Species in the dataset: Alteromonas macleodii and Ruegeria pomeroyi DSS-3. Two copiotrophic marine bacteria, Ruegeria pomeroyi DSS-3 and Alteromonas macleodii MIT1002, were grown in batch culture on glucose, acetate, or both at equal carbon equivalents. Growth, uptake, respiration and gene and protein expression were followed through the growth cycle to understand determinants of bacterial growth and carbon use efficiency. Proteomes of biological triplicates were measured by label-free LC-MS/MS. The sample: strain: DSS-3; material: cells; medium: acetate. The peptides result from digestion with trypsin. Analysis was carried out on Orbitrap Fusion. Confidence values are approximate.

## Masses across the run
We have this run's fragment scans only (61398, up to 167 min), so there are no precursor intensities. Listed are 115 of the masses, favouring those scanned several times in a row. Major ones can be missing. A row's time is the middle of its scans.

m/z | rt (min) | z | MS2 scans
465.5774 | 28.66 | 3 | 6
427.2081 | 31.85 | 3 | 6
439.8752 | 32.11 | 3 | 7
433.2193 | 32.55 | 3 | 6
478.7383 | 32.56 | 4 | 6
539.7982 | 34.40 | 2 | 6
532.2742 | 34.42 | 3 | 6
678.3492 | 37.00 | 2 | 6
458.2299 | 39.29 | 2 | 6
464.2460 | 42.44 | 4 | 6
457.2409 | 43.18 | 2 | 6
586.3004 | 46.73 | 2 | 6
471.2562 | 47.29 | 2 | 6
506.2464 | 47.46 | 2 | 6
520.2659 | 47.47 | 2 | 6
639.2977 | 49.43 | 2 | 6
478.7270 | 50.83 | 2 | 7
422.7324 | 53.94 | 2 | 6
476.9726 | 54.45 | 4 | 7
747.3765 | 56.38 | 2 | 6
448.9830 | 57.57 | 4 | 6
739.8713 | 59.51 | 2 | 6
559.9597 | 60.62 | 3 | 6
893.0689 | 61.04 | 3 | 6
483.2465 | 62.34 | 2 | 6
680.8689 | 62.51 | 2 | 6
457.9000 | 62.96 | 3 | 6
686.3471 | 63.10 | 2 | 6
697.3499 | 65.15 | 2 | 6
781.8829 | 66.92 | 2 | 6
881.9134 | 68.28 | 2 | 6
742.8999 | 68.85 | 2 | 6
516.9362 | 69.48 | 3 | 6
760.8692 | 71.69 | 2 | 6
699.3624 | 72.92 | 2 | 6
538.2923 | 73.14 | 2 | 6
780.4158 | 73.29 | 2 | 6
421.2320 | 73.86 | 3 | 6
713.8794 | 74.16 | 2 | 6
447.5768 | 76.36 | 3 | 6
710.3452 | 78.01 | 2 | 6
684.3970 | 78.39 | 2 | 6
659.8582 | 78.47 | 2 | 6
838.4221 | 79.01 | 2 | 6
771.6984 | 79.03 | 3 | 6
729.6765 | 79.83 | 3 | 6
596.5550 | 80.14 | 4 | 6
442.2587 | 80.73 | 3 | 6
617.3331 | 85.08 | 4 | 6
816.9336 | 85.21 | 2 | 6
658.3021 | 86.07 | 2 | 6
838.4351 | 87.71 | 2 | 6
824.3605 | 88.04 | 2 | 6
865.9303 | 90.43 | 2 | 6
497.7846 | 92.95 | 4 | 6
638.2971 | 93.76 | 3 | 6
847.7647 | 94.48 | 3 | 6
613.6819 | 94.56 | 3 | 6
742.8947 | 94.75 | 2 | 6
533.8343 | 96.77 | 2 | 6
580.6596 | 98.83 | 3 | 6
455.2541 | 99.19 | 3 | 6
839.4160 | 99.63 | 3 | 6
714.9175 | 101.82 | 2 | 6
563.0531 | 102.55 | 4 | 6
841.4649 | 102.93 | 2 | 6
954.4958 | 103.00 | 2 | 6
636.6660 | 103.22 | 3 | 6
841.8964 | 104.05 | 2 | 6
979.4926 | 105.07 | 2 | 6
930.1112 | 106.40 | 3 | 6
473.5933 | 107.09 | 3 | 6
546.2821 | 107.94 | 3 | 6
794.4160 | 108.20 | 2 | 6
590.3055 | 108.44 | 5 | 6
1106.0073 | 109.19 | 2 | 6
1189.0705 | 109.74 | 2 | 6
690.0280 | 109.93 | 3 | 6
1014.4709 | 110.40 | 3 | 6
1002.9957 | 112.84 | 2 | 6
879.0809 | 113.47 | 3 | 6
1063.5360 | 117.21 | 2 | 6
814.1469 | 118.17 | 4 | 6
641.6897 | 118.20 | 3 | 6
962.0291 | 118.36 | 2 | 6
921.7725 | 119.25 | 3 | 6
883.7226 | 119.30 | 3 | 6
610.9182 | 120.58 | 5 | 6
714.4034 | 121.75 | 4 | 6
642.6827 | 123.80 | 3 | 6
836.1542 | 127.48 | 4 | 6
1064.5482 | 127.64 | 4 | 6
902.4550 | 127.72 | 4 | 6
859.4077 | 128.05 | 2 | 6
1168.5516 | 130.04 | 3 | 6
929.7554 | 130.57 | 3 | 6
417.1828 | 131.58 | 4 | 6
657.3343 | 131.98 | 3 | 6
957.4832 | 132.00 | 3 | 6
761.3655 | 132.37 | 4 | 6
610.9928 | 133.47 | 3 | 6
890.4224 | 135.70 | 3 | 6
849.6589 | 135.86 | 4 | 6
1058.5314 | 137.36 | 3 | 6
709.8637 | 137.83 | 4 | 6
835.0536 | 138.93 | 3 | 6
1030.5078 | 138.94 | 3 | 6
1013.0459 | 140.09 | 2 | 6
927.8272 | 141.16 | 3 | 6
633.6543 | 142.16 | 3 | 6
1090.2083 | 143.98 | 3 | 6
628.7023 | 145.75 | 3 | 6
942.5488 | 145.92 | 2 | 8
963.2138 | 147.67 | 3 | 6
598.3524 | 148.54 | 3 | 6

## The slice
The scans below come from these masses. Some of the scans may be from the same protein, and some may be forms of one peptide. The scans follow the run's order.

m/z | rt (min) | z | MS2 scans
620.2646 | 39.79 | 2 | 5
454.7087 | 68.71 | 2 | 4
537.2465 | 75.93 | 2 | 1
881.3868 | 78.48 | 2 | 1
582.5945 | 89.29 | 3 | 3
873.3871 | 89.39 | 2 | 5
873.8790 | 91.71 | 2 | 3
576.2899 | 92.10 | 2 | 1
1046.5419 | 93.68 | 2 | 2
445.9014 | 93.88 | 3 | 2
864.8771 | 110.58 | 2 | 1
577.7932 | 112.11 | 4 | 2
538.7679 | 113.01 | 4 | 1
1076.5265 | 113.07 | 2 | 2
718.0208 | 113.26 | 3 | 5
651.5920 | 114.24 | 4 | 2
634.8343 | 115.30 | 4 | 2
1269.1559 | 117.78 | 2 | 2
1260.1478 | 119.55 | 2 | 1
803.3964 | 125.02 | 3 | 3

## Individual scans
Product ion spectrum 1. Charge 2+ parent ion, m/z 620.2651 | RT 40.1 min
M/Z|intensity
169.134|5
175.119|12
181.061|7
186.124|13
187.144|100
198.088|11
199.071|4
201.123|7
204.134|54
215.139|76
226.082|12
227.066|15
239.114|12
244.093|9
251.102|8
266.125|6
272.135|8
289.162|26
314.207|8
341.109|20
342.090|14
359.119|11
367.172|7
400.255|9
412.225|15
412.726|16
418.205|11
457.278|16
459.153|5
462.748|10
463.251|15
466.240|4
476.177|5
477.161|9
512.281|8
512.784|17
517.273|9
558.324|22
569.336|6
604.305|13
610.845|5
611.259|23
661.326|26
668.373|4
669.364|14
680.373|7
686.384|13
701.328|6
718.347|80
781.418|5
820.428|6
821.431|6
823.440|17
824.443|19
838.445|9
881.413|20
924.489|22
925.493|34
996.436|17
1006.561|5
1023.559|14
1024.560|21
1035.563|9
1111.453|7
Top candidate: QDDYGGSVENR - near certain
Explained peaks: 718.347 -> y7, 661.326 -> y6, 289.162 -> y2, 611.259 -> precursor-H2O 2+, 881.413 -> y8, 341.109 -> b3-H2O, 996.436 -> y9, 227.066 -> b2-NH3, 342.090 -> b3-NH3, 604.305 -> y5, 226.082 -> b2-H2O, 175.119 -> y1, 418.205 -> y3, 359.119 -> b3, 244.093 -> b2, 517.273 -> y4, 272.135 -> y2-NH3
Likely co-fragmented peptide: TLVTHQTGPVGK [z=2] - 204.134 -> y2, 215.139 -> b2, 314.207 -> b3, 400.255 -> y4, 457.278 -> y5, 558.324 -> y6, 680.373 -> b6, 686.384 -> y7, 781.418 -> b7, 823.440 -> y8, 838.445 -> b8, 924.489 -> y9, 1023.559 -> y10

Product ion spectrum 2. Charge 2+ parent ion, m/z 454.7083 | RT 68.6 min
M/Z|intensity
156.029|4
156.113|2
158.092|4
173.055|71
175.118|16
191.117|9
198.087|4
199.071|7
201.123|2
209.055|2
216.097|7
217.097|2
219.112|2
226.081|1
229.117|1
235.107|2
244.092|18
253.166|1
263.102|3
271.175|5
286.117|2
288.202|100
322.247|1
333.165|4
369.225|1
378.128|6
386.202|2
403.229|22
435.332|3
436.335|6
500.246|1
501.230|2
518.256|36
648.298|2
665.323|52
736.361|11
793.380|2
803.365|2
Top candidate: DGAFDDLR - near certain
Explained peaks: 288.202 -> y2, 173.055 -> b2, 665.323 -> y5, 518.256 -> y4, 403.229 -> y3, 244.092 -> b3, 175.118 -> y1, 736.361 -> y6, 191.117 -> int(AF-CO), 216.097 -> a3, 378.128 -> int(FDD), 271.175 -> y2-NH3, 158.092 -> y1-NH3, 333.165 -> y5 2+, 263.102 -> int(FD), 648.298 -> y5-NH3, 793.380 -> y7, 235.107 -> int(FD-CO), 219.112 -> int(AF), 201.123 -> int(DL-CO), 501.230 -> y4-NH3, 386.202 -> y3-NH3, 226.081 -> b3-H2O, 500.246 -> y4-H2O, 229.117 -> int(DL)

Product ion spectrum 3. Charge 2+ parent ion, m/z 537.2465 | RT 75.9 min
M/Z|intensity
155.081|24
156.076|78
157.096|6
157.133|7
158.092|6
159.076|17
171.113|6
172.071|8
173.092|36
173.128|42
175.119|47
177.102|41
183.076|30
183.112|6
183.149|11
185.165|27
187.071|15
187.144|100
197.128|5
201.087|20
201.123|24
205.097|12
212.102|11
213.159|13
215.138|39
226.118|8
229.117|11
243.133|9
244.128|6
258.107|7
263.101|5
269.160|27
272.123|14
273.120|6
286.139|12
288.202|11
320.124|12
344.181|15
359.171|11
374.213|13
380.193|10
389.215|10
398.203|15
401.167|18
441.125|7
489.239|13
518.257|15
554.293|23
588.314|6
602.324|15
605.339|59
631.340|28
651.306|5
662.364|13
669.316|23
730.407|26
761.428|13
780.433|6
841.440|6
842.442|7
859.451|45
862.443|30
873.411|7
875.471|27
Top candidate: EAGFDGVEIH - near certain
Explained peaks: 156.076 -> y1, 173.092 -> a2, 183.076 -> b2-H2O, 269.160 -> y2, 669.316 -> y6, 554.293 -> y5, 201.087 -> b2, 401.167 -> int(DGVE), 398.203 -> y3, 272.123 -> int(DGV), 286.139 -> int(GVE), 320.124 -> int(GFD), 380.193 -> y3-H2O, 258.107 -> b3, 873.411 -> y8, 651.306 -> y6-H2O

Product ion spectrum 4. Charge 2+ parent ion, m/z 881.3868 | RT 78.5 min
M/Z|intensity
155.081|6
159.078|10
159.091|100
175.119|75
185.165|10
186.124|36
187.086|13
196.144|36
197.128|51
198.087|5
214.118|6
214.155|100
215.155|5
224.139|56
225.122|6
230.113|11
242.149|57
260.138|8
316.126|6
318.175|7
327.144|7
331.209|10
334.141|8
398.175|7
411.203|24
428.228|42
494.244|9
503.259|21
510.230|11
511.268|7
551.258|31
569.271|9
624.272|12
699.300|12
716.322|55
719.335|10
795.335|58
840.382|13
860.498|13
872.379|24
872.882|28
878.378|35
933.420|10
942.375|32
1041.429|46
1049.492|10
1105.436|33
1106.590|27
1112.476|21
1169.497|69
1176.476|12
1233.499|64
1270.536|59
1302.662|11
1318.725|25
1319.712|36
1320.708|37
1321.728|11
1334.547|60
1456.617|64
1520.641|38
Top candidate: QLWTGAYM(+15.99)GNNGYDR - near certain
Explained peaks: 159.091 -> immonium W, 214.155 -> a2, 175.119 -> y1, 1169.497 -> y11-CH4SO, 1233.499 -> y11, 1456.617 -> y13-CH4SO, 1334.547 -> y12, 1270.536 -> y12-CH4SO, 795.335 -> y7, 242.149 -> b2, 224.139 -> b2-H2O, 428.228 -> b3, 1520.641 -> y13, 878.378 -> y8-CH4SO, 1105.436 -> y9, 942.375 -> y8, 872.882 -> precursor-NH3 2+, 411.203 -> b3-NH3, 872.379 -> precursor-H2O 2+, 1112.476 -> y10-CH4SO, 624.272 -> y5, 1176.476 -> y10, 230.113 -> int(TGA), 510.230 -> y4, 159.078 -> int(TG), 569.271 -> b5-NH3, 511.268 -> b4-H2O, 398.175 -> y7 2+, 225.122 -> b2-NH3

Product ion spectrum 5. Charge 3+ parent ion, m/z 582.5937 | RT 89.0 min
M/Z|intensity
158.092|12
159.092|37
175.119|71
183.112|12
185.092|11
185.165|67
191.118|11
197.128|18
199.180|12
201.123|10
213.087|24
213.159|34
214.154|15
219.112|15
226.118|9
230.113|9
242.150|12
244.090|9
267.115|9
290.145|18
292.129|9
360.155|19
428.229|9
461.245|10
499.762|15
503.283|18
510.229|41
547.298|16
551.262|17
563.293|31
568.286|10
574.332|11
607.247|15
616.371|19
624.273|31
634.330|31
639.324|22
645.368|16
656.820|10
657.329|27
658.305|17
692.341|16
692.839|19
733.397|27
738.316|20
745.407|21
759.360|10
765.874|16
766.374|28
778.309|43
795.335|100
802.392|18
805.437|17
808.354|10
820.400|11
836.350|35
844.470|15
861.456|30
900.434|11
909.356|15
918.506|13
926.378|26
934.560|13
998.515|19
Against scan 4, this peptide measures about 16.00 Da lighter. Shared peaks include scan 4's b2, b3, y1, y4, y5 and y7. Shifted by that mass: that scan's y8 to 926.378.
Top candidate: QLWTGAYMGNNGYDR - near certain
Explained peaks: 795.335 -> y7, 175.119 -> y1, 778.309 -> y7-NH3, 510.229 -> y4, 159.092 -> immonium W, 624.273 -> y5, 657.329 -> b6, 926.378 -> y8, 639.324 -> b6-H2O, 738.316 -> y6, 802.392 -> b7-H2O, 290.145 -> y2, 214.154 -> a2, 607.247 -> y5-NH3, 909.356 -> y8-NH3, 242.150 -> b2, 158.092 -> y1-NH3, 820.400 -> b7, 568.286 -> b5-H2O, 230.113 -> int(TGA), 428.229 -> b3, 292.129 -> int(GAY)
Likely co-fragmented peptide: VKEDGEIEVEIAEGVK [z=3] - 503.283 -> y5, 658.305 -> b6, 745.407 -> y7, 900.434 -> b8

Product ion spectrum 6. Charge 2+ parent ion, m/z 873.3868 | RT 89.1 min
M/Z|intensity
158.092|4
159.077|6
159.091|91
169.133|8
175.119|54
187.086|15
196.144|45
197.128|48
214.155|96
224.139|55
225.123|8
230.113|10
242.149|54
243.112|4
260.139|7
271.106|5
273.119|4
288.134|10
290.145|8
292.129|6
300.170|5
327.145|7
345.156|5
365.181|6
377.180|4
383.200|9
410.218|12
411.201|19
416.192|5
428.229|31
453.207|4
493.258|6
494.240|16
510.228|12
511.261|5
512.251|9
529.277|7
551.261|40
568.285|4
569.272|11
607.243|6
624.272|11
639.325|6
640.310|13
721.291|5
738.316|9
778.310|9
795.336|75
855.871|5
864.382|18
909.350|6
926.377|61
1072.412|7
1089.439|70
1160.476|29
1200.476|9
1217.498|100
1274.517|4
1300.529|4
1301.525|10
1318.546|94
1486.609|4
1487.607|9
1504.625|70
Same neutral mass as scan 5, at another charge and at about the same time. Recurring here: that scan's b3, y1, y2, y4, y5, y6, y7 and y8.
Top candidate: QLWTGAYMGNNGYDR - near certain
Explained peaks: 1217.498 -> y11, 214.155 -> a2, 1318.546 -> y12, 159.091 -> immonium W, 795.336 -> y7, 1089.439 -> y9, 1504.625 -> y13, 926.377 -> y8, 224.139 -> b2-H2O, 175.119 -> y1, 242.149 -> b2, 428.229 -> b3, 1160.476 -> y10, 411.201 -> b3-NH3, 864.382 -> precursor-H2O 2+, 640.310 -> b6-NH3, 410.218 -> b3-H2O, 510.228 -> y4, 569.272 -> b5-NH3, 624.272 -> y5, 288.134 -> int(WT), 230.113 -> int(TGA), 1301.525 -> y12-NH3, 778.310 -> y7-NH3, 738.316 -> y6, 1487.607 -> y13-NH3, 512.251 -> b4-NH3, 1200.476 -> y11-NH3, 225.123 -> b2-NH3, 290.145 -> y2, 260.139 -> int(WT-CO), 1072.412 -> y9-NH3, 529.277 -> b4, 327.145 -> int(WTG-H2O), 639.325 -> b6-H2O, 159.077 -> int(TG), 909.350 -> y8-NH3, 607.243 -> y5-NH3, 292.129 -> int(GAY), 511.261 -> b4-H2O, 345.156 -> int(WTG), 300.170 -> int(LW), 721.291 -> y6-NH3, 416.192 -> int(WTGA), 273.119 -> y2-NH3, 1300.529 -> y12-H2O, 1486.609 -> y13-H2O, 453.207 -> y3, 568.285 -> b5-H2O, 158.092 -> y1-NH3

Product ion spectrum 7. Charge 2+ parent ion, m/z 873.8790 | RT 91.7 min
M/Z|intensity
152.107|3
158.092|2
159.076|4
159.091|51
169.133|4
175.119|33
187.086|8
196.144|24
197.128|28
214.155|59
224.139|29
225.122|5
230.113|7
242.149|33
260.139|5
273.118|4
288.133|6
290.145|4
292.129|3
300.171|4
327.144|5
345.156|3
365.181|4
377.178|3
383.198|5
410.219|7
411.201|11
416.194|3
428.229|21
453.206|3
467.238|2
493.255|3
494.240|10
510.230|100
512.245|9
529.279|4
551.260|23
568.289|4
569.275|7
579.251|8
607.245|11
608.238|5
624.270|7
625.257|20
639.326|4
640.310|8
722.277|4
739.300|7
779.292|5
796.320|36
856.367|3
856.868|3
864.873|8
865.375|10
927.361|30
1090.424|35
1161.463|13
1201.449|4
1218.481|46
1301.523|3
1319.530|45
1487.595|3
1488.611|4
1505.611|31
Compared with scan 5, the neutral mass is about 0.98 Da heavier. Shared peaks include that scan's b2, b3, y1, y2 and y4. Shifted by that mass: that scan's y5 to 625.257, y6 to 739.300, y7 to 796.320, y8 to 927.361.
Top candidate: QLWTGAYMGNN(+0.98)GYDR - very likely
Explained peaks: 510.230 -> y4, 214.155 -> a2, 159.091 -> immonium W, 1218.481 -> y11, 1319.530 -> y12, 796.320 -> y7, 1090.424 -> y9, 175.119 -> y1, 242.149 -> b2, 1505.611 -> y13, 927.361 -> y8, 224.139 -> b2-H2O, 428.229 -> b3, 625.257 -> y5, 1161.463 -> y10, 607.245 -> y5-H2O, 411.201 -> b3-NH3, 865.375 -> precursor-H2O 2+ isotope, 512.245 -> b4-NH3, 864.873 -> precursor-H2O 2+, 640.310 -> b6-NH3, 569.275 -> b5-NH3, 410.219 -> b3-H2O, 230.113 -> int(TGA), 739.300 -> y6, 288.133 -> int(WT), 225.122 -> b2-NH3, 779.292 -> y7-NH3, 260.139 -> int(WT-CO), 327.144 -> int(WTG-H2O), 639.326 -> b6-H2O, 273.118 -> y2-NH3, 290.145 -> y2, 159.076 -> int(TG), 1201.449 -> y11-NH3, 568.289 -> b5-H2O, 300.171 -> int(LW), 722.277 -> y6-NH3, 529.279 -> b4, 416.194 -> int(WTGA), 453.206 -> y3, 1301.523 -> y12-H2O, 1487.595 -> y13-H2O, 292.129 -> int(GAY), 345.156 -> int(WTG), 158.092 -> y1-NH3

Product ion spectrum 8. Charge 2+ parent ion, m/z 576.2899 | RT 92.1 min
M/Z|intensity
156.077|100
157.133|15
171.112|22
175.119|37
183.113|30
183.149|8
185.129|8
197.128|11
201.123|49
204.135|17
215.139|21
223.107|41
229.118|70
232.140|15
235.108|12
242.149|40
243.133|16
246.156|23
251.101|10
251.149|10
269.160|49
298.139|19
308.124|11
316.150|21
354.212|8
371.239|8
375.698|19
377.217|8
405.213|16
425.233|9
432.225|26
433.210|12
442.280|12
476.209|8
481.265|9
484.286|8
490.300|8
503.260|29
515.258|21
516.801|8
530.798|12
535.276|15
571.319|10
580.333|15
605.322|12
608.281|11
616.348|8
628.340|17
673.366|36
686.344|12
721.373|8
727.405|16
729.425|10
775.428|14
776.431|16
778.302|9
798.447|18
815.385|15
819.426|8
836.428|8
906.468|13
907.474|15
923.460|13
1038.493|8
Top candidate: LDSYGLAYLH - near certain
Explained peaks: 156.077 -> y1, 229.118 -> b2, 269.160 -> y2, 201.123 -> a2, 242.149 -> int(GLA), 673.366 -> y6, 503.260 -> y4, 432.225 -> y3, 316.150 -> b3, 298.139 -> b3-H2O, 405.213 -> int(YGLA), 923.460 -> y8, 308.124 -> int(SYG), 251.149 -> y2-H2O, 836.428 -> y7, 1038.493 -> y9, 616.348 -> y5

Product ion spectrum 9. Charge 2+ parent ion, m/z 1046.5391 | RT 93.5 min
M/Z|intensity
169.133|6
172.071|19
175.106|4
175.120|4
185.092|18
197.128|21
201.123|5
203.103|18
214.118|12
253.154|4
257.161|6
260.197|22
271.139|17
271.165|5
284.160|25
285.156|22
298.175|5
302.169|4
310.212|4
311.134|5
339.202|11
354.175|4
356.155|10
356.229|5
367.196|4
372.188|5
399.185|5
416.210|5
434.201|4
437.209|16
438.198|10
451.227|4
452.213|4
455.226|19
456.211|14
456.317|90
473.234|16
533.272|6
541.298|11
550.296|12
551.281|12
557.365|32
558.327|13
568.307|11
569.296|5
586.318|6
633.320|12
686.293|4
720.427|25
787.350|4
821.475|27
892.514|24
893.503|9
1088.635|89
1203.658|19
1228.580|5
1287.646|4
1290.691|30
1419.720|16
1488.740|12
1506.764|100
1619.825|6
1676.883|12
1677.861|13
Top candidate: TTVNGISESDPVATYTPVIK - near certain
Explained peaks: 1506.764 -> y14, 456.317 -> y4, 1088.635 -> y10, 557.365 -> y5, 1290.691 -> y12, 821.475 -> y7, 720.427 -> y6, 284.160 -> b3-H2O, 892.514 -> y8, 260.197 -> y2, 285.156 -> int(NGI), 197.128 -> int(PV), 455.226 -> b5-H2O, 1203.658 -> y11, 172.071 -> int(NG), 185.092 -> b2-H2O, 203.103 -> b2, 271.139 -> int(VNG), 473.234 -> b5, 1419.720 -> y13, 456.211 -> b5-NH3, 558.327 -> a6, 214.118 -> int(VN), 1676.883 -> y16, 1488.740 -> y14-H2O, 633.320 -> int(PVATYT), 568.307 -> b6-H2O, 586.318 -> b6, 169.133 -> int(PV-CO), 372.188 -> int(TVNG), 569.296 -> b6-NH3, 298.175 -> int(TPV), 399.185 -> b4-NH3, 201.123 -> int(TV), 416.210 -> b4, 310.212 -> int(PVI), 175.106 -> a2, 302.169 -> b3

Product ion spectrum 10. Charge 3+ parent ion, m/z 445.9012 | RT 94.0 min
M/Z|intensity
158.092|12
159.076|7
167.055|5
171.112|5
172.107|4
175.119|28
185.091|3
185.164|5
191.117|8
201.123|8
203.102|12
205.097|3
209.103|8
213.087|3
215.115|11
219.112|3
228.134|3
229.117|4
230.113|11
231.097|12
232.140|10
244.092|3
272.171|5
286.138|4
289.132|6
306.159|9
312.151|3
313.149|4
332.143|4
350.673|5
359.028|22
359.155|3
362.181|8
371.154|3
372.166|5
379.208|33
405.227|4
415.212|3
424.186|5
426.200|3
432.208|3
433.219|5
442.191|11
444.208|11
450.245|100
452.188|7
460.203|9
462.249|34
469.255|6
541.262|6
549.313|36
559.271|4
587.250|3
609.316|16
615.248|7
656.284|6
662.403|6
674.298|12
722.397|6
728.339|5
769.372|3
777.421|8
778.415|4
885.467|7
Top candidate: TETGAVDLVAFGR - near certain
Explained peaks: 450.245 -> y4, 549.313 -> y5, 379.208 -> y3, 175.119 -> y1, 609.316 -> y12-NH3 2+, 231.097 -> b2, 203.102 -> a2, 158.092 -> y1-NH3, 674.298 -> b7, 215.115 -> y2-NH3, 230.113 -> int(TGA), 442.191 -> b5-H2O, 232.140 -> y2, 460.203 -> b5, 362.181 -> y3-NH3, 777.421 -> y7, 191.117 -> int(AF-CO), 201.123 -> int(DL-CO), 159.076 -> int(TG), 656.284 -> b7-H2O, 541.262 -> b6-H2O, 662.403 -> y6, 433.219 -> y4-NH3, 171.112 -> int(AV), 559.271 -> b6, 286.138 -> int(AVD), 229.117 -> int(DL), 332.143 -> b3, 219.112 -> int(AF), 205.097 -> int(FG), 213.087 -> b2-H2O, 432.208 -> a5, 769.372 -> b8-H2O, 228.134 -> int(GAV), 371.154 -> b4-H2O, 359.155 -> int(ETGA)

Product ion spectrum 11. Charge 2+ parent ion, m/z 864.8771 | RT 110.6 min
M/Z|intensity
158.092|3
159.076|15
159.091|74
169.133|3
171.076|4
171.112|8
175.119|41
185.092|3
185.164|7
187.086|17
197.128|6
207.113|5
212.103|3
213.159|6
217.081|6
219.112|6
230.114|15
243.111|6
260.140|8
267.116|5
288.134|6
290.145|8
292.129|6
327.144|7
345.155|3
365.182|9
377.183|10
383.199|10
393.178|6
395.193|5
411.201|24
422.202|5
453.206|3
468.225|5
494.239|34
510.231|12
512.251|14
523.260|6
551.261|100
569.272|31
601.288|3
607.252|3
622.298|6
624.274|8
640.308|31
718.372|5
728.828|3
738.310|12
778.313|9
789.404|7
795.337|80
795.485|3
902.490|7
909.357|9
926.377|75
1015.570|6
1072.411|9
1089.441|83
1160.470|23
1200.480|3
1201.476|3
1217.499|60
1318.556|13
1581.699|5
Compared with scan 6, this peptide measures about 17.02 Da lighter. Shared peaks include that scan's y5, y6, y7, y8, y9, y10, y11 and y12. Moved by the same mass: scan 6's b3 to 411.201, b4 to 512.251.
Top candidate: (-17.03)-QLWTGAYMGNNGYDR - near certain
Explained peaks: 551.261 -> b5-H2O, 1089.441 -> y9, 795.337 -> y7, 926.377 -> y8, 159.091 -> immonium W, 1217.499 -> y11, 175.119 -> y1, 494.239 -> b4-H2O, 640.308 -> b6, 569.272 -> b5, 411.201 -> b3, 1160.470 -> y10, 230.114 -> int(TGA), 159.076 -> int(TG), 512.251 -> b4, 1318.556 -> y12, 510.231 -> y4, 738.310 -> y6, 778.313 -> y7-NH3, 909.357 -> y8-NH3, 1072.411 -> y9-NH3, 624.274 -> y5, 260.140 -> int(WT-CO), 290.145 -> y2, 327.144 -> int(WTG-H2O), 622.298 -> b6-H2O, 197.128 -> a2, 288.134 -> int(WT), 393.178 -> int(TGAY), 292.129 -> int(GAY), 207.113 -> b2-H2O, 1201.476 -> y11-NH3 isotope, 1200.480 -> y11-NH3, 212.103 -> int(TGA-H2O), 158.092 -> y1-NH3, 453.206 -> y3, 345.155 -> int(WTG), 607.252 -> y5-NH3

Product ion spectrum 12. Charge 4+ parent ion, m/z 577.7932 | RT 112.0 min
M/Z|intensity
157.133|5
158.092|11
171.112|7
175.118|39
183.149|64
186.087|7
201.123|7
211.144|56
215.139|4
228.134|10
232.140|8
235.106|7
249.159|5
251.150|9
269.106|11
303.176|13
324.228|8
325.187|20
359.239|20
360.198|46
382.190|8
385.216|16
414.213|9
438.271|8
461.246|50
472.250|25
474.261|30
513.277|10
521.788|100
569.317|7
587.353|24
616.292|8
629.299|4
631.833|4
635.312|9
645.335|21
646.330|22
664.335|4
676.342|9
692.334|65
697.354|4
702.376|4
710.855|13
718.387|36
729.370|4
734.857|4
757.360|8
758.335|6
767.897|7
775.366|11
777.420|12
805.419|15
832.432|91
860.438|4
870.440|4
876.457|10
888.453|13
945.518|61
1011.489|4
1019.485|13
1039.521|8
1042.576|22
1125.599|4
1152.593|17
Top candidate: RLDSYGLAYLHMIEGQTGGAR - near certain
Explained peaks: 692.334 -> b6, 461.246 -> y5, 360.198 -> y4, 175.118 -> y1, 472.250 -> b4, 646.330 -> y7, 645.335 -> b11 2+, 1152.593 -> b10, 385.216 -> b3, 805.419 -> b7, 1019.485 -> y10, 710.855 -> b12 2+, 303.176 -> y3, 888.453 -> y9, 777.420 -> a7, 775.366 -> y8, 158.092 -> y1-NH3, 876.457 -> b8, 414.213 -> int(YLH), 635.312 -> b5, 757.360 -> y8-H2O, 382.190 -> int(LHM), 1039.521 -> b9, 186.087 -> int(GGA), 758.335 -> y8-NH3, 629.299 -> y7-NH3, 870.440 -> y9-H2O, 860.438 -> b15 2+, 664.335 -> a6

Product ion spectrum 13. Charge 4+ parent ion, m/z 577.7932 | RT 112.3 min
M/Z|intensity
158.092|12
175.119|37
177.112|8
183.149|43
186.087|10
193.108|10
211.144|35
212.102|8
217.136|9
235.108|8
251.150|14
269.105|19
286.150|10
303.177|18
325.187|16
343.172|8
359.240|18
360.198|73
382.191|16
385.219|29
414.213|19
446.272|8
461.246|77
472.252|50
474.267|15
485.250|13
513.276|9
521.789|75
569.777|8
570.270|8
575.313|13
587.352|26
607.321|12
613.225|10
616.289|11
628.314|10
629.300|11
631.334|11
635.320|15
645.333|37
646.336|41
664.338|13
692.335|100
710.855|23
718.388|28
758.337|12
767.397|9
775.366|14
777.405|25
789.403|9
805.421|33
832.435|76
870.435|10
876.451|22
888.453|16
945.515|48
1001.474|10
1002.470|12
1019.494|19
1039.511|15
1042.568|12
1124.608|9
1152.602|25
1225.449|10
The same precursor as scan 12 and at about the same time. The peaks in common include that scan's b12 2+, y1, y3, y4, y5, y8, y9 and y10.
Top candidate: RLDSYGLAYLHMIEGQTGGAR - near certain
Explained peaks: 692.335 -> b6, 461.246 -> y5, 360.198 -> y4, 472.252 -> b4, 645.333 -> b11 2+, 175.119 -> y1, 805.421 -> b7, 385.219 -> b3, 1152.602 -> b10, 710.855 -> b12 2+, 876.451 -> b8, 269.105 -> int(HM), 1019.494 -> y10, 414.213 -> int(YLH), 303.177 -> y3, 888.453 -> y9, 382.191 -> int(LHM), 635.320 -> b5, 1039.511 -> b9, 251.150 -> int(LH), 775.366 -> y8, 664.338 -> a6, 485.250 -> int(AYLH), 607.321 -> a5, 1002.470 -> y10-NH3, 758.337 -> y8-NH3, 158.092 -> y1-NH3, 629.300 -> y7-NH3, 186.087 -> int(GQ), 1001.474 -> y10-H2O, 286.150 -> y3-NH3, 628.314 -> y7-H2O, 870.435 -> y9-H2O, 767.397 -> b13 2+, 1124.608 -> a10, 235.108 -> int(AY), 570.270 -> y11-NH3 2+, 569.777 -> y11-H2O 2+, 343.172 -> y4-NH3

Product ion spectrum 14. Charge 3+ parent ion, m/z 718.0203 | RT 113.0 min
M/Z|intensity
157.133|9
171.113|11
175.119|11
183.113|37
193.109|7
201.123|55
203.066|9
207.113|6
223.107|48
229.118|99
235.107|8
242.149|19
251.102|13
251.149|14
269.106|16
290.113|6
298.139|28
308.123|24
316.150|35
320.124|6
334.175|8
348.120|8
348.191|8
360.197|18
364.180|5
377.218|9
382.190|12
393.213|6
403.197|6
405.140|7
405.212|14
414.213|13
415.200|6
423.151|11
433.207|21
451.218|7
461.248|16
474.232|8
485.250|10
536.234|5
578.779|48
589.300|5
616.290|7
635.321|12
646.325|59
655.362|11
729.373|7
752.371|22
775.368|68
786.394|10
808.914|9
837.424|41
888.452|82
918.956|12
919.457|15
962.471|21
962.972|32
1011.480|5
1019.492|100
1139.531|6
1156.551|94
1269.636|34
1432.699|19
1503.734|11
Relative to scan 12, this peptide measures about 156.10 Da lighter. Recurring here: scan 12's y1, y4, y5, y7, y8, y9 and y10. Moved by the same mass: that scan's b3 to 229.118 (b2 here), b4 to 316.150 (b3 here), b6 to 536.234 (b5 here).
Top candidate: LDSYGLAYLHMIEGQTGGAR - near certain
Explained peaks: 1019.492 -> y10, 229.118 -> b2, 1156.551 -> y11, 888.452 -> y9, 775.368 -> y8, 646.325 -> y7, 201.123 -> a2, 223.107 -> int(SY-CO), 578.779 -> y11 2+, 837.424 -> y16 2+, 316.150 -> b3, 1269.636 -> y12, 962.972 -> y18 2+ isotope, 298.139 -> b3-H2O, 308.123 -> int(SYG), 752.371 -> y14 2+, 962.471 -> y18 2+, 242.149 -> int(GLA), 1432.699 -> y13, 360.197 -> y4, 461.248 -> y5, 269.106 -> int(HM), 919.457 -> y17 2+ isotope, 251.149 -> int(LH), 405.212 -> int(YGLA), 414.213 -> int(YLH), 251.102 -> int(SY), 382.190 -> int(LHM), 918.956 -> y17 2+, 635.321 -> y12 2+, 171.113 -> int(GL), 423.151 -> int(DSYG), 1503.734 -> y14, 175.119 -> y1, 485.250 -> int(AYLH), 808.914 -> y15 2+, 203.066 -> int(DS), 235.107 -> int(AY), 334.175 -> int(YGL), 348.191 -> int(LAY), 207.113 -> int(AY-CO), 1139.531 -> y11-NH3, 290.113 -> int(SYG-H2O), 536.234 -> b5, 1011.480 -> y19-NH3 2+, 589.300 -> y6

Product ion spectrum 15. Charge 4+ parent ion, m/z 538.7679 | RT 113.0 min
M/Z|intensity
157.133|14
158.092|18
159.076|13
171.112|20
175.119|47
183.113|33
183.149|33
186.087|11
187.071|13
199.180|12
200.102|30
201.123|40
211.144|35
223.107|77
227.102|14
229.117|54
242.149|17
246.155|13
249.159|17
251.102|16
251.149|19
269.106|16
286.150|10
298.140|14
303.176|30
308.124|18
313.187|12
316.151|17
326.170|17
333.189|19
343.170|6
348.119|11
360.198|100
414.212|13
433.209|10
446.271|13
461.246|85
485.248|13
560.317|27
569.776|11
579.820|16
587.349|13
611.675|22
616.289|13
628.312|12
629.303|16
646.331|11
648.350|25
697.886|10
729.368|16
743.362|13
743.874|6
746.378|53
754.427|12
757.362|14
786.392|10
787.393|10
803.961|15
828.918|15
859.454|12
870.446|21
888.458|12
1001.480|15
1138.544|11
The same neutral mass as scan 14, at another charge and at about the same time. Shared peaks include that scan's b2, b3, y1, y4, y5, y7 and y9.
Top candidate: LDSYGLAYLHMIEGQTGGAR - very likely
Explained peaks: 360.198 -> y4, 461.246 -> y5, 223.107 -> int(SY-CO), 229.117 -> b2, 175.119 -> y1, 201.123 -> a2, 303.176 -> y3, 870.446 -> y9-H2O, 171.112 -> int(GL), 251.149 -> int(LH), 158.092 -> y1-NH3, 308.124 -> int(SYG), 242.149 -> int(GLA), 316.151 -> b3, 269.106 -> int(HM), 251.102 -> int(SY), 629.303 -> y7-NH3, 1001.480 -> y10-H2O, 828.918 -> y16-NH3 2+, 298.140 -> b3-H2O, 757.362 -> y8-H2O, 246.155 -> y2, 743.362 -> y14-H2O 2+, 485.248 -> int(AYLH), 159.076 -> int(TG), 414.212 -> int(YLH), 187.071 -> int(EG), 888.458 -> y9, 628.312 -> y7-H2O, 186.087 -> int(GQ), 569.776 -> y11-H2O 2+, 646.331 -> y7, 1138.544 -> y11-H2O, 286.150 -> y3-NH3, 343.170 -> y4-NH3
Likely co-fragmented peptide: AQILYYIGENLSAR [z=3] - 200.102 -> b2, 313.187 -> b3, 333.189 -> y3, 446.271 -> y4, 560.317 -> y5, 746.378 -> y7

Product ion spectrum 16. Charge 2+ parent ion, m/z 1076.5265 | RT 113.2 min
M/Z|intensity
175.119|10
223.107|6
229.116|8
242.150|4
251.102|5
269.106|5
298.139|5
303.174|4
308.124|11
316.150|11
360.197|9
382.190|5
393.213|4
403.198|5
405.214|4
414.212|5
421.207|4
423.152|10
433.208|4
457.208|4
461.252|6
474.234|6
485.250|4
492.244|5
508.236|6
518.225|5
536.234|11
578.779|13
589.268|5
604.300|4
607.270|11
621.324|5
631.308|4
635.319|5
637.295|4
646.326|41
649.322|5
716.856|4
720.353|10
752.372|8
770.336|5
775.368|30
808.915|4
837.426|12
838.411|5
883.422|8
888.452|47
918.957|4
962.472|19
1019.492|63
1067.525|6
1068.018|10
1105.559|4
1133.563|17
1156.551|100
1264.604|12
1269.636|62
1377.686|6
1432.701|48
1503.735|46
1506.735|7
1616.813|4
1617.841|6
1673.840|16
The same neutral mass as scan 14, in a different charge state and at about the same time. Shared peaks include scan 14's y12 2+, y13, y14, y14 2+, y15 2+, y16 2+, y17 2+ and y18 2+.
Top candidate: LDSYGLAYLHMIEGQTGGAR - near certain
Explained peaks: 1156.551 -> y11, 1019.492 -> y10, 1269.636 -> y12, 1432.701 -> y13, 888.452 -> y9, 1503.735 -> y14, 646.326 -> y7, 775.368 -> y8, 962.472 -> y18 2+, 1133.563 -> b10, 1673.840 -> y16, 578.779 -> y11 2+, 837.426 -> y16 2+, 1264.604 -> b11, 316.150 -> b3, 536.234 -> b5, 308.124 -> int(SYG), 720.353 -> b7, 175.119 -> y1, 423.152 -> int(DSYG), 1068.018 -> precursor-NH3 2+, 360.197 -> y4, 883.422 -> b8, 752.372 -> y14 2+, 229.116 -> b2, 1506.735 -> b13, 1067.525 -> precursor-H2O 2+, 1377.686 -> b12, 223.107 -> int(SY-CO), 382.190 -> int(LHM), 649.322 -> b6, 518.225 -> b5-H2O, 298.139 -> b3-H2O, 635.319 -> y12 2+, 621.324 -> a6, 251.102 -> int(SY), 269.106 -> int(HM), 414.212 -> int(YLH), 421.207 -> int(SYGL), 1616.813 -> y15, 405.214 -> int(YGLA), 631.308 -> b6-H2O, 242.150 -> int(GLA), 1105.559 -> a10, 808.915 -> y15 2+, 303.174 -> y3, 716.856 -> y13 2+, 918.957 -> y17 2+, 485.250 -> int(AYLH)

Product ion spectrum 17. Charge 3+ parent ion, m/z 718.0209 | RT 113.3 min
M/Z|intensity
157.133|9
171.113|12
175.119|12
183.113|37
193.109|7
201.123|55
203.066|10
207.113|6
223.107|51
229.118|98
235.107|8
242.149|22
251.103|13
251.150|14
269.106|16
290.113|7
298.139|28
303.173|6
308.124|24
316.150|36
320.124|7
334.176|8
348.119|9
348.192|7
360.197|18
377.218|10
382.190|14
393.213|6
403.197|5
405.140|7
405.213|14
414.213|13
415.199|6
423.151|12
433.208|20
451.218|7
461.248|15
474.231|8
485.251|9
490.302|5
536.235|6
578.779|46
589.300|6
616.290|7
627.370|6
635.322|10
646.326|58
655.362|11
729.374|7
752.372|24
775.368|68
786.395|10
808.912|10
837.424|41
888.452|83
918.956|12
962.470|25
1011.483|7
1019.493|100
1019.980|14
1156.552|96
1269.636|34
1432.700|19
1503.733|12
Same neutral mass as scan 15, at another charge and at about the same time. Recurring here: scan 15's b2, b3, y1, y4, y5, y7 and y9.
Top candidate: LDSYGLAYLHMIEGQTGGAR - near certain
Explained peaks: 1019.493 -> y10, 229.118 -> b2, 1156.552 -> y11, 888.452 -> y9, 775.368 -> y8, 646.326 -> y7, 201.123 -> a2, 223.107 -> int(SY-CO), 578.779 -> y11 2+, 837.424 -> y16 2+, 316.150 -> b3, 1269.636 -> y12, 298.139 -> b3-H2O, 962.470 -> y18 2+, 308.124 -> int(SYG), 752.372 -> y14 2+, 242.149 -> int(GLA), 1432.700 -> y13, 360.197 -> y4, 269.106 -> int(HM), 461.248 -> y5, 405.213 -> int(YGLA), 251.150 -> int(LH), 1019.980 -> y19 2+, 382.190 -> int(LHM), 414.213 -> int(YLH), 251.103 -> int(SY), 175.119 -> y1, 171.113 -> int(GL), 423.151 -> int(DSYG), 918.956 -> y17 2+, 1503.733 -> y14, 203.066 -> int(DS), 635.322 -> y12 2+, 808.912 -> y15 2+, 485.251 -> int(AYLH), 235.107 -> int(AY), 334.176 -> int(YGL), 348.192 -> int(LAY), 290.113 -> int(SYG-H2O), 589.300 -> y6, 207.113 -> int(AY-CO), 536.235 -> b5

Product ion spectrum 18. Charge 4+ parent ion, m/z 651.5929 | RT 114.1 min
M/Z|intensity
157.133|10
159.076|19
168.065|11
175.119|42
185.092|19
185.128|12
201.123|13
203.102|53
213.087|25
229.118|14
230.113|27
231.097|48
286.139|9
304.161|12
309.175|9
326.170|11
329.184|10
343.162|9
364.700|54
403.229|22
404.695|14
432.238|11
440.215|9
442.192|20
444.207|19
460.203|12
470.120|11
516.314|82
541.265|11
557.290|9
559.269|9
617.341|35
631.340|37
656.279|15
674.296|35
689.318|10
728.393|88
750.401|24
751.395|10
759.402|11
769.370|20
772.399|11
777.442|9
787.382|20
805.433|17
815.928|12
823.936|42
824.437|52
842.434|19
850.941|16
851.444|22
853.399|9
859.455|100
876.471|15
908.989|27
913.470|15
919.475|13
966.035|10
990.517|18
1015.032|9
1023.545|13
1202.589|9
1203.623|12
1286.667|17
Compared with scan 10, this peptide measures about 1267.66 Da heavier. Recurring here: that scan's b2, b5, b6, b7 and y1.
Top candidate: TETGAVDLVAFGRPYIANPDLVER - near certain
Explained peaks: 859.455 -> y15 2+, 728.393 -> y6, 516.314 -> y4, 364.700 -> y6 2+, 203.102 -> a2, 824.437 -> y14 2+ isotope, 231.097 -> b2, 175.119 -> y1, 823.936 -> y14 2+, 631.340 -> y5, 674.296 -> b7, 908.989 -> y16 2+, 230.113 -> int(TGA), 213.087 -> b2-H2O, 750.401 -> y13 2+, 403.229 -> y3, 851.444 -> y15-NH3 2+ isotope, 787.382 -> b8, 769.370 -> b8-H2O, 442.192 -> b5-H2O, 159.076 -> int(TG), 842.434 -> y7, 1286.667 -> y11, 850.941 -> y15-NH3 2+, 913.470 -> y8, 229.118 -> int(DL), 201.123 -> int(DL-CO), 185.128 -> int(IA), 460.203 -> b5, 304.161 -> y2, 541.265 -> b6-H2O, 326.170 -> int(PDL), 432.238 -> int(AFGR), 329.184 -> int(TGAV), 157.133 -> int(IA-CO), 343.162 -> int(GAVD), 559.269 -> b6, 440.215 -> int(NPDL), 286.139 -> int(AVD)

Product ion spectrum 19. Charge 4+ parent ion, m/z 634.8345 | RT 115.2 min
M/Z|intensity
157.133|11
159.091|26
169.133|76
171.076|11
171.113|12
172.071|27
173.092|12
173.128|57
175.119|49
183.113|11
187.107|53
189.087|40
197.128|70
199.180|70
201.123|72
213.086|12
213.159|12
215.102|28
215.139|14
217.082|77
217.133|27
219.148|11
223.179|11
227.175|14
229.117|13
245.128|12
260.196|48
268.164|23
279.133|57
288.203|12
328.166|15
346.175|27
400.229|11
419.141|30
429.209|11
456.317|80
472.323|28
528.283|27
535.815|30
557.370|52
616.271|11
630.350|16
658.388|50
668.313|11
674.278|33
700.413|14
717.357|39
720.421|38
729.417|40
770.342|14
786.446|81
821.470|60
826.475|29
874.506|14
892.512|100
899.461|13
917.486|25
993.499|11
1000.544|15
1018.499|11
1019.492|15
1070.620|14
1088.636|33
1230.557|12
Compared with scan 9, the neutral mass is about 444.25 Da heavier. Shared peaks include that scan's y2, y4, y5, y6, y7, y8 and y10. Shifted by that mass: scan 9's b5 to 917.486 (b9 here).
Top candidate: LSPFTTVNGISESDPVATYTPVIK - very likely
Explained peaks: 892.512 -> y8, 456.317 -> y4, 201.123 -> b2, 821.470 -> y7, 173.128 -> a2, 557.370 -> y5, 260.196 -> y2, 720.421 -> y6, 1088.636 -> y10, 535.815 -> y10-H2O 2+, 419.141 -> int(SESD), 346.175 -> int(PFT), 528.283 -> b5-H2O, 917.486 -> b9, 268.164 -> int(PVA), 328.166 -> int(PFT-H2O), 1070.620 -> y10-H2O, 874.506 -> y8-H2O, 899.461 -> b9-H2O, 183.113 -> b2-H2O
Likely co-fragmented peptide: EEYGNVIVDVGAGEAILR [z=3] - 175.119 -> y1, 288.203 -> y2, 472.323 -> y4, 658.388 -> y6, 786.446 -> y8, 1000.544 -> y10

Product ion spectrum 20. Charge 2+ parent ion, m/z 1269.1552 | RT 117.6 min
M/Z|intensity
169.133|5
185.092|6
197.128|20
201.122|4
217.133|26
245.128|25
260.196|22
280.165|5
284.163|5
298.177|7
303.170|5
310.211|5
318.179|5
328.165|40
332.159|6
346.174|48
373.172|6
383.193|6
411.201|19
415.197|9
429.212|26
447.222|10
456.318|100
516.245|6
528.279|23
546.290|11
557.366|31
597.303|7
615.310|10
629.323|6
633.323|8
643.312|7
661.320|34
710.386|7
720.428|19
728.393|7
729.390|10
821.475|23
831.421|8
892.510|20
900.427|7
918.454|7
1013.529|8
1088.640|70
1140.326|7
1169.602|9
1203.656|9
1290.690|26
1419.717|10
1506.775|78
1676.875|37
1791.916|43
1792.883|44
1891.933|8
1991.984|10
Relative to scan 19, this peptide measures about 0.99 Da heavier. Recurring here: scan 19's b2, y2, y4, y5, y6, y7, y8 and y10. Shifted by that mass: that scan's b9 to 918.454.
Top candidate: LSPFTTVN(+0.98)GISESDPVATYTPVIK - near certain
Explained peaks: 456.318 -> y4, 1506.775 -> y14, 1088.640 -> y10, 346.174 -> int(PFT), 1791.916 -> y17, 328.165 -> int(PFT-H2O), 1676.875 -> y16, 661.320 -> int(PFTTVN(+0.98)), 557.366 -> y5, 217.133 -> int(PF-CO), 1290.690 -> y12, 245.128 -> int(PF), 821.475 -> y7, 528.279 -> b5-H2O, 260.196 -> y2, 197.128 -> int(PV), 892.510 -> y8, 720.428 -> y6, 546.290 -> b5, 1419.717 -> y13, 447.222 -> int(PFTT), 1991.984 -> y19, 1203.656 -> y11, 1013.529 -> b10-H2O, 633.323 -> int(PVATYT), 298.177 -> b3, 728.393 -> b7-H2O, 918.454 -> b9, 185.092 -> int(SP), 373.172 -> int(TVN(+0.98)G), 629.323 -> b6-H2O, 383.193 -> int(DPVA), 332.159 -> int(SPF), 280.165 -> b3-H2O, 310.211 -> int(PVI), 169.133 -> int(PV-CO), 201.122 -> b2

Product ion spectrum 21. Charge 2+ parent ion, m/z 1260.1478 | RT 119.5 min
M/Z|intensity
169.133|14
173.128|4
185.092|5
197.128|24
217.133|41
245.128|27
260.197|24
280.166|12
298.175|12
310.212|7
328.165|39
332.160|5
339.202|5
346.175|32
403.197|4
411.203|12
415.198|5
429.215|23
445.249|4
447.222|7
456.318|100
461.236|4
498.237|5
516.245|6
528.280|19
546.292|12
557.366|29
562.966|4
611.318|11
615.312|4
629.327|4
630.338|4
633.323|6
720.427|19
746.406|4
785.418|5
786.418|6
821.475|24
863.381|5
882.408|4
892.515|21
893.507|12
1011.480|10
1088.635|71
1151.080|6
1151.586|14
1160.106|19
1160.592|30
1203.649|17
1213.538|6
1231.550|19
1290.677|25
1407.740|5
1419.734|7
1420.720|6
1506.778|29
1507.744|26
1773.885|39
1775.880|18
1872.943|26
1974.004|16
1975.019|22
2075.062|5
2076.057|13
Against scan 19, this peptide measures about 17.03 Da lighter. The peaks in common include scan 19's y2, y4, y5, y6, y7, y8 and y10.
Top candidate: LSPFTTVN(-17.03)GISESDPVATYTPVIK - likely
Explained peaks: 456.318 -> y4, 1088.635 -> y10, 217.133 -> int(PF-CO), 1773.885 -> y17, 328.165 -> int(PFT-H2O), 346.175 -> int(PFT), 1506.778 -> y14, 557.366 -> y5, 245.128 -> int(PF), 1872.943 -> y18, 1290.677 -> y12, 821.475 -> y7, 260.197 -> y2, 197.128 -> int(PV), 1975.019 -> y19 isotope, 892.515 -> y8, 528.280 -> b5-H2O, 720.427 -> y6, 1203.649 -> y11, 1974.004 -> y19, 169.133 -> int(PV-CO), 1151.586 -> y22-NH3 2+, 546.292 -> b5, 298.175 -> b3, 280.166 -> b3-H2O, 1419.734 -> y13, 447.222 -> int(PFTT), 310.212 -> int(PVI), 1151.080 -> y22-H2O 2+, 633.323 -> int(PVATYT), 332.160 -> int(SPF), 2075.062 -> y20, 185.092 -> int(SP), 461.236 -> int(YTPV), 629.327 -> b6-H2O, 746.406 -> b7, 445.249 -> b4, 173.128 -> a2

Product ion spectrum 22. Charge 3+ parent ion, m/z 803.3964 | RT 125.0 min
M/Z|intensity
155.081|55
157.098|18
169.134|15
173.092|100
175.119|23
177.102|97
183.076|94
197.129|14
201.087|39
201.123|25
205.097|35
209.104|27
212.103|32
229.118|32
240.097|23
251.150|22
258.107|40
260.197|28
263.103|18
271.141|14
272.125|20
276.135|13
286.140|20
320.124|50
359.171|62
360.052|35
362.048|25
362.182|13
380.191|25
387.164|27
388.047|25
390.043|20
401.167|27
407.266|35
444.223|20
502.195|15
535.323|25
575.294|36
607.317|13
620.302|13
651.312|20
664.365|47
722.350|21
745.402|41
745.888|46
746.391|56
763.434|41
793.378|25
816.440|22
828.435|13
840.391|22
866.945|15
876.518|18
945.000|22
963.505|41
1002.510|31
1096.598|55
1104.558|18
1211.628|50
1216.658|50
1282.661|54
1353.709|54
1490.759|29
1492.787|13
Against scan 3, this peptide measures about 1334.69 Da heavier. The peaks in common include scan 3's b2 and b3. Moved by the same mass: scan 3's y1 to 1490.759 (y13 here).
Top candidate: EAGFDGVEIHAAN(+0.98)GYLVEQFLK - near certain
Explained peaks: 173.092 -> a2, 177.102 -> int(GF-CO), 183.076 -> b2-H2O, 746.391 -> y13 2+ isotope, 1096.598 -> y9, 1353.709 -> y12, 1282.661 -> y11, 320.124 -> int(GFD), 1211.628 -> y10, 664.365 -> y5, 745.888 -> y13 2+, 763.434 -> y6, 258.107 -> b3, 201.087 -> b2, 407.266 -> y3, 205.097 -> int(GF), 229.118 -> int(VE), 1002.510 -> y18 2+, 1490.759 -> y13, 260.197 -> y2, 209.104 -> int(HA), 401.167 -> int(DGVE), 387.164 -> b4-H2O, 535.323 -> y4, 201.123 -> int(VE-CO), 380.191 -> int(EIH), 240.097 -> b3-H2O, 945.000 -> y17 2+, 251.150 -> int(IH), 272.125 -> int(DGV), 286.140 -> int(GVE), 876.518 -> y7, 263.103 -> int(FD), 1104.558 -> y20 2+, 157.098 -> int(GV), 866.945 -> y15 2+, 502.195 -> b5-H2O, 276.135 -> int(QF), 362.182 -> int(EIH-H2O)

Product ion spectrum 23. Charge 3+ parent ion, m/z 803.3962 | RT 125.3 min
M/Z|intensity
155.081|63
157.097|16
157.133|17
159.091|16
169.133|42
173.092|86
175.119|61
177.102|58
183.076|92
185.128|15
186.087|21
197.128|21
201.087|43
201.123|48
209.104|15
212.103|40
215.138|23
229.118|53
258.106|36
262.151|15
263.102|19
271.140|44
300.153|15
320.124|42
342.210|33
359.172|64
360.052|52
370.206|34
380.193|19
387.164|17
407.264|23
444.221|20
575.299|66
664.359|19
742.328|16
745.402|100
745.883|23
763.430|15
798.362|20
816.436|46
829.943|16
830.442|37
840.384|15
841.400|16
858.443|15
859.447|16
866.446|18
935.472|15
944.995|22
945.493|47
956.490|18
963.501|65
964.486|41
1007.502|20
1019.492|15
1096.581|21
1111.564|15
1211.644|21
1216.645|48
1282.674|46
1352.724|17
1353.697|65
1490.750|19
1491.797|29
The same precursor as scan 22 and at about the same time. Recurring here: that scan's y5, y6, y10, y11, y12, y13, y13 2+ and y17 2+.
Top candidate: EAGFDGVEIHAAN(+0.98)GYLVEQFLK - very likely
Explained peaks: 183.076 -> b2-H2O, 173.092 -> a2, 1353.697 -> y12, 945.493 -> y17 2+ isotope, 1282.674 -> y11, 201.087 -> b2, 320.124 -> int(GFD), 258.106 -> b3, 407.264 -> y3, 745.883 -> y13 2+, 944.995 -> y17 2+, 1211.644 -> y10, 1490.750 -> y13, 380.193 -> int(EIH), 664.359 -> y5, 387.164 -> b4-H2O, 858.443 -> y15-NH3 2+, 763.430 -> y6

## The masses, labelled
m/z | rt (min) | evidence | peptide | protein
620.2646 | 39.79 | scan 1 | QDDYGGSVENR | NADH-dependent flavin oxidoreductase, Oye family (Q5LQ81)
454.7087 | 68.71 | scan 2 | DGAFDDLR | NADH-dependent flavin oxidoreductase, Oye family (Q5LQ81)
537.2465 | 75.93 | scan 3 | EAGFDGVEIH | NADH-dependent flavin oxidoreductase, Oye family (Q5LQ81)
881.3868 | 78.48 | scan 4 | QLWTGAYM(+15.99)GNNGYDR | NADH-dependent flavin oxidoreductase, Oye family (Q5LQ81)
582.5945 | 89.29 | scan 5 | QLWTGAYMGNNGYDR | NADH-dependent flavin oxidoreductase, Oye family (Q5LQ81)
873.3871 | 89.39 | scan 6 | QLWTGAYMGNNGYDR | NADH-dependent flavin oxidoreductase, Oye family (Q5LQ81)
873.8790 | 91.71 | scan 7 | QLWTGAYMGNN(+0.98)GYDR | NADH-dependent flavin oxidoreductase, Oye family (Q5LQ81)
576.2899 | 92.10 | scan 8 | LDSYGLAYLH | NADH-dependent flavin oxidoreductase, Oye family (Q5LQ81)
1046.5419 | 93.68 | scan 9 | TTVNGISESDPVATYTPVIK | NADH-dependent flavin oxidoreductase, Oye family (Q5LQ81)
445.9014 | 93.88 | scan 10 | TETGAVDLVAFGR | NADH-dependent flavin oxidoreductase, Oye family (Q5LQ81)
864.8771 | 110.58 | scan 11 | (-17.03)-QLWTGAYMGNNGYDR | NADH-dependent flavin oxidoreductase, Oye family (Q5LQ81)
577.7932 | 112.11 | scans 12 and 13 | RLDSYGLAYLHMIEGQTGGAR | NADH-dependent flavin oxidoreductase, Oye family (Q5LQ81)
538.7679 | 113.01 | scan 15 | LDSYGLAYLHMIEGQTGGAR | NADH-dependent flavin oxidoreductase, Oye family (Q5LQ81)
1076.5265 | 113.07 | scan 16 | LDSYGLAYLHMIEGQTGGAR | NADH-dependent flavin oxidoreductase, Oye family (Q5LQ81)
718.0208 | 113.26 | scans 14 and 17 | LDSYGLAYLHMIEGQTGGAR | NADH-dependent flavin oxidoreductase, Oye family (Q5LQ81)
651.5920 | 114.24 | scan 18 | TETGAVDLVAFGRPYIANPDLVER | NADH-dependent flavin oxidoreductase, Oye family (Q5LQ81)
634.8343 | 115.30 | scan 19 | LSPFTTVNGISESDPVATYTPVIK | NADH-dependent flavin oxidoreductase, Oye family (Q5LQ81)
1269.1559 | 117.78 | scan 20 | LSPFTTVN(+0.98)GISESDPVATYTPVIK | NADH-dependent flavin oxidoreductase, Oye family (Q5LQ81)
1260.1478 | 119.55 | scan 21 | LSPFTTVN(-17.03)GISESDPVATYTPVIK (uncertain) | NADH-dependent flavin oxidoreductase, Oye family (Q5LQ81), if the peptide is right
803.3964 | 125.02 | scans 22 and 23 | EAGFDGVEIHAAN(+0.98)GYLVEQFLK | NADH-dependent flavin oxidoreductase, Oye family (Q5LQ81)

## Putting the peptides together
- Scans 1, 2, 3, 4, 5, 6, 7, 8, 9, 10, 11, 12, 13, 14, 15, 16, 17, 18, 19, 20, 22 and 23: 12 peptides of NADH-dependent flavin oxidoreductase, Oye family (SPO2615, Q5LQ81). These scans cover residues 167-188, 195-205, 229-296 and 303-326 of its 358 residues. Scan 21 may belong here too.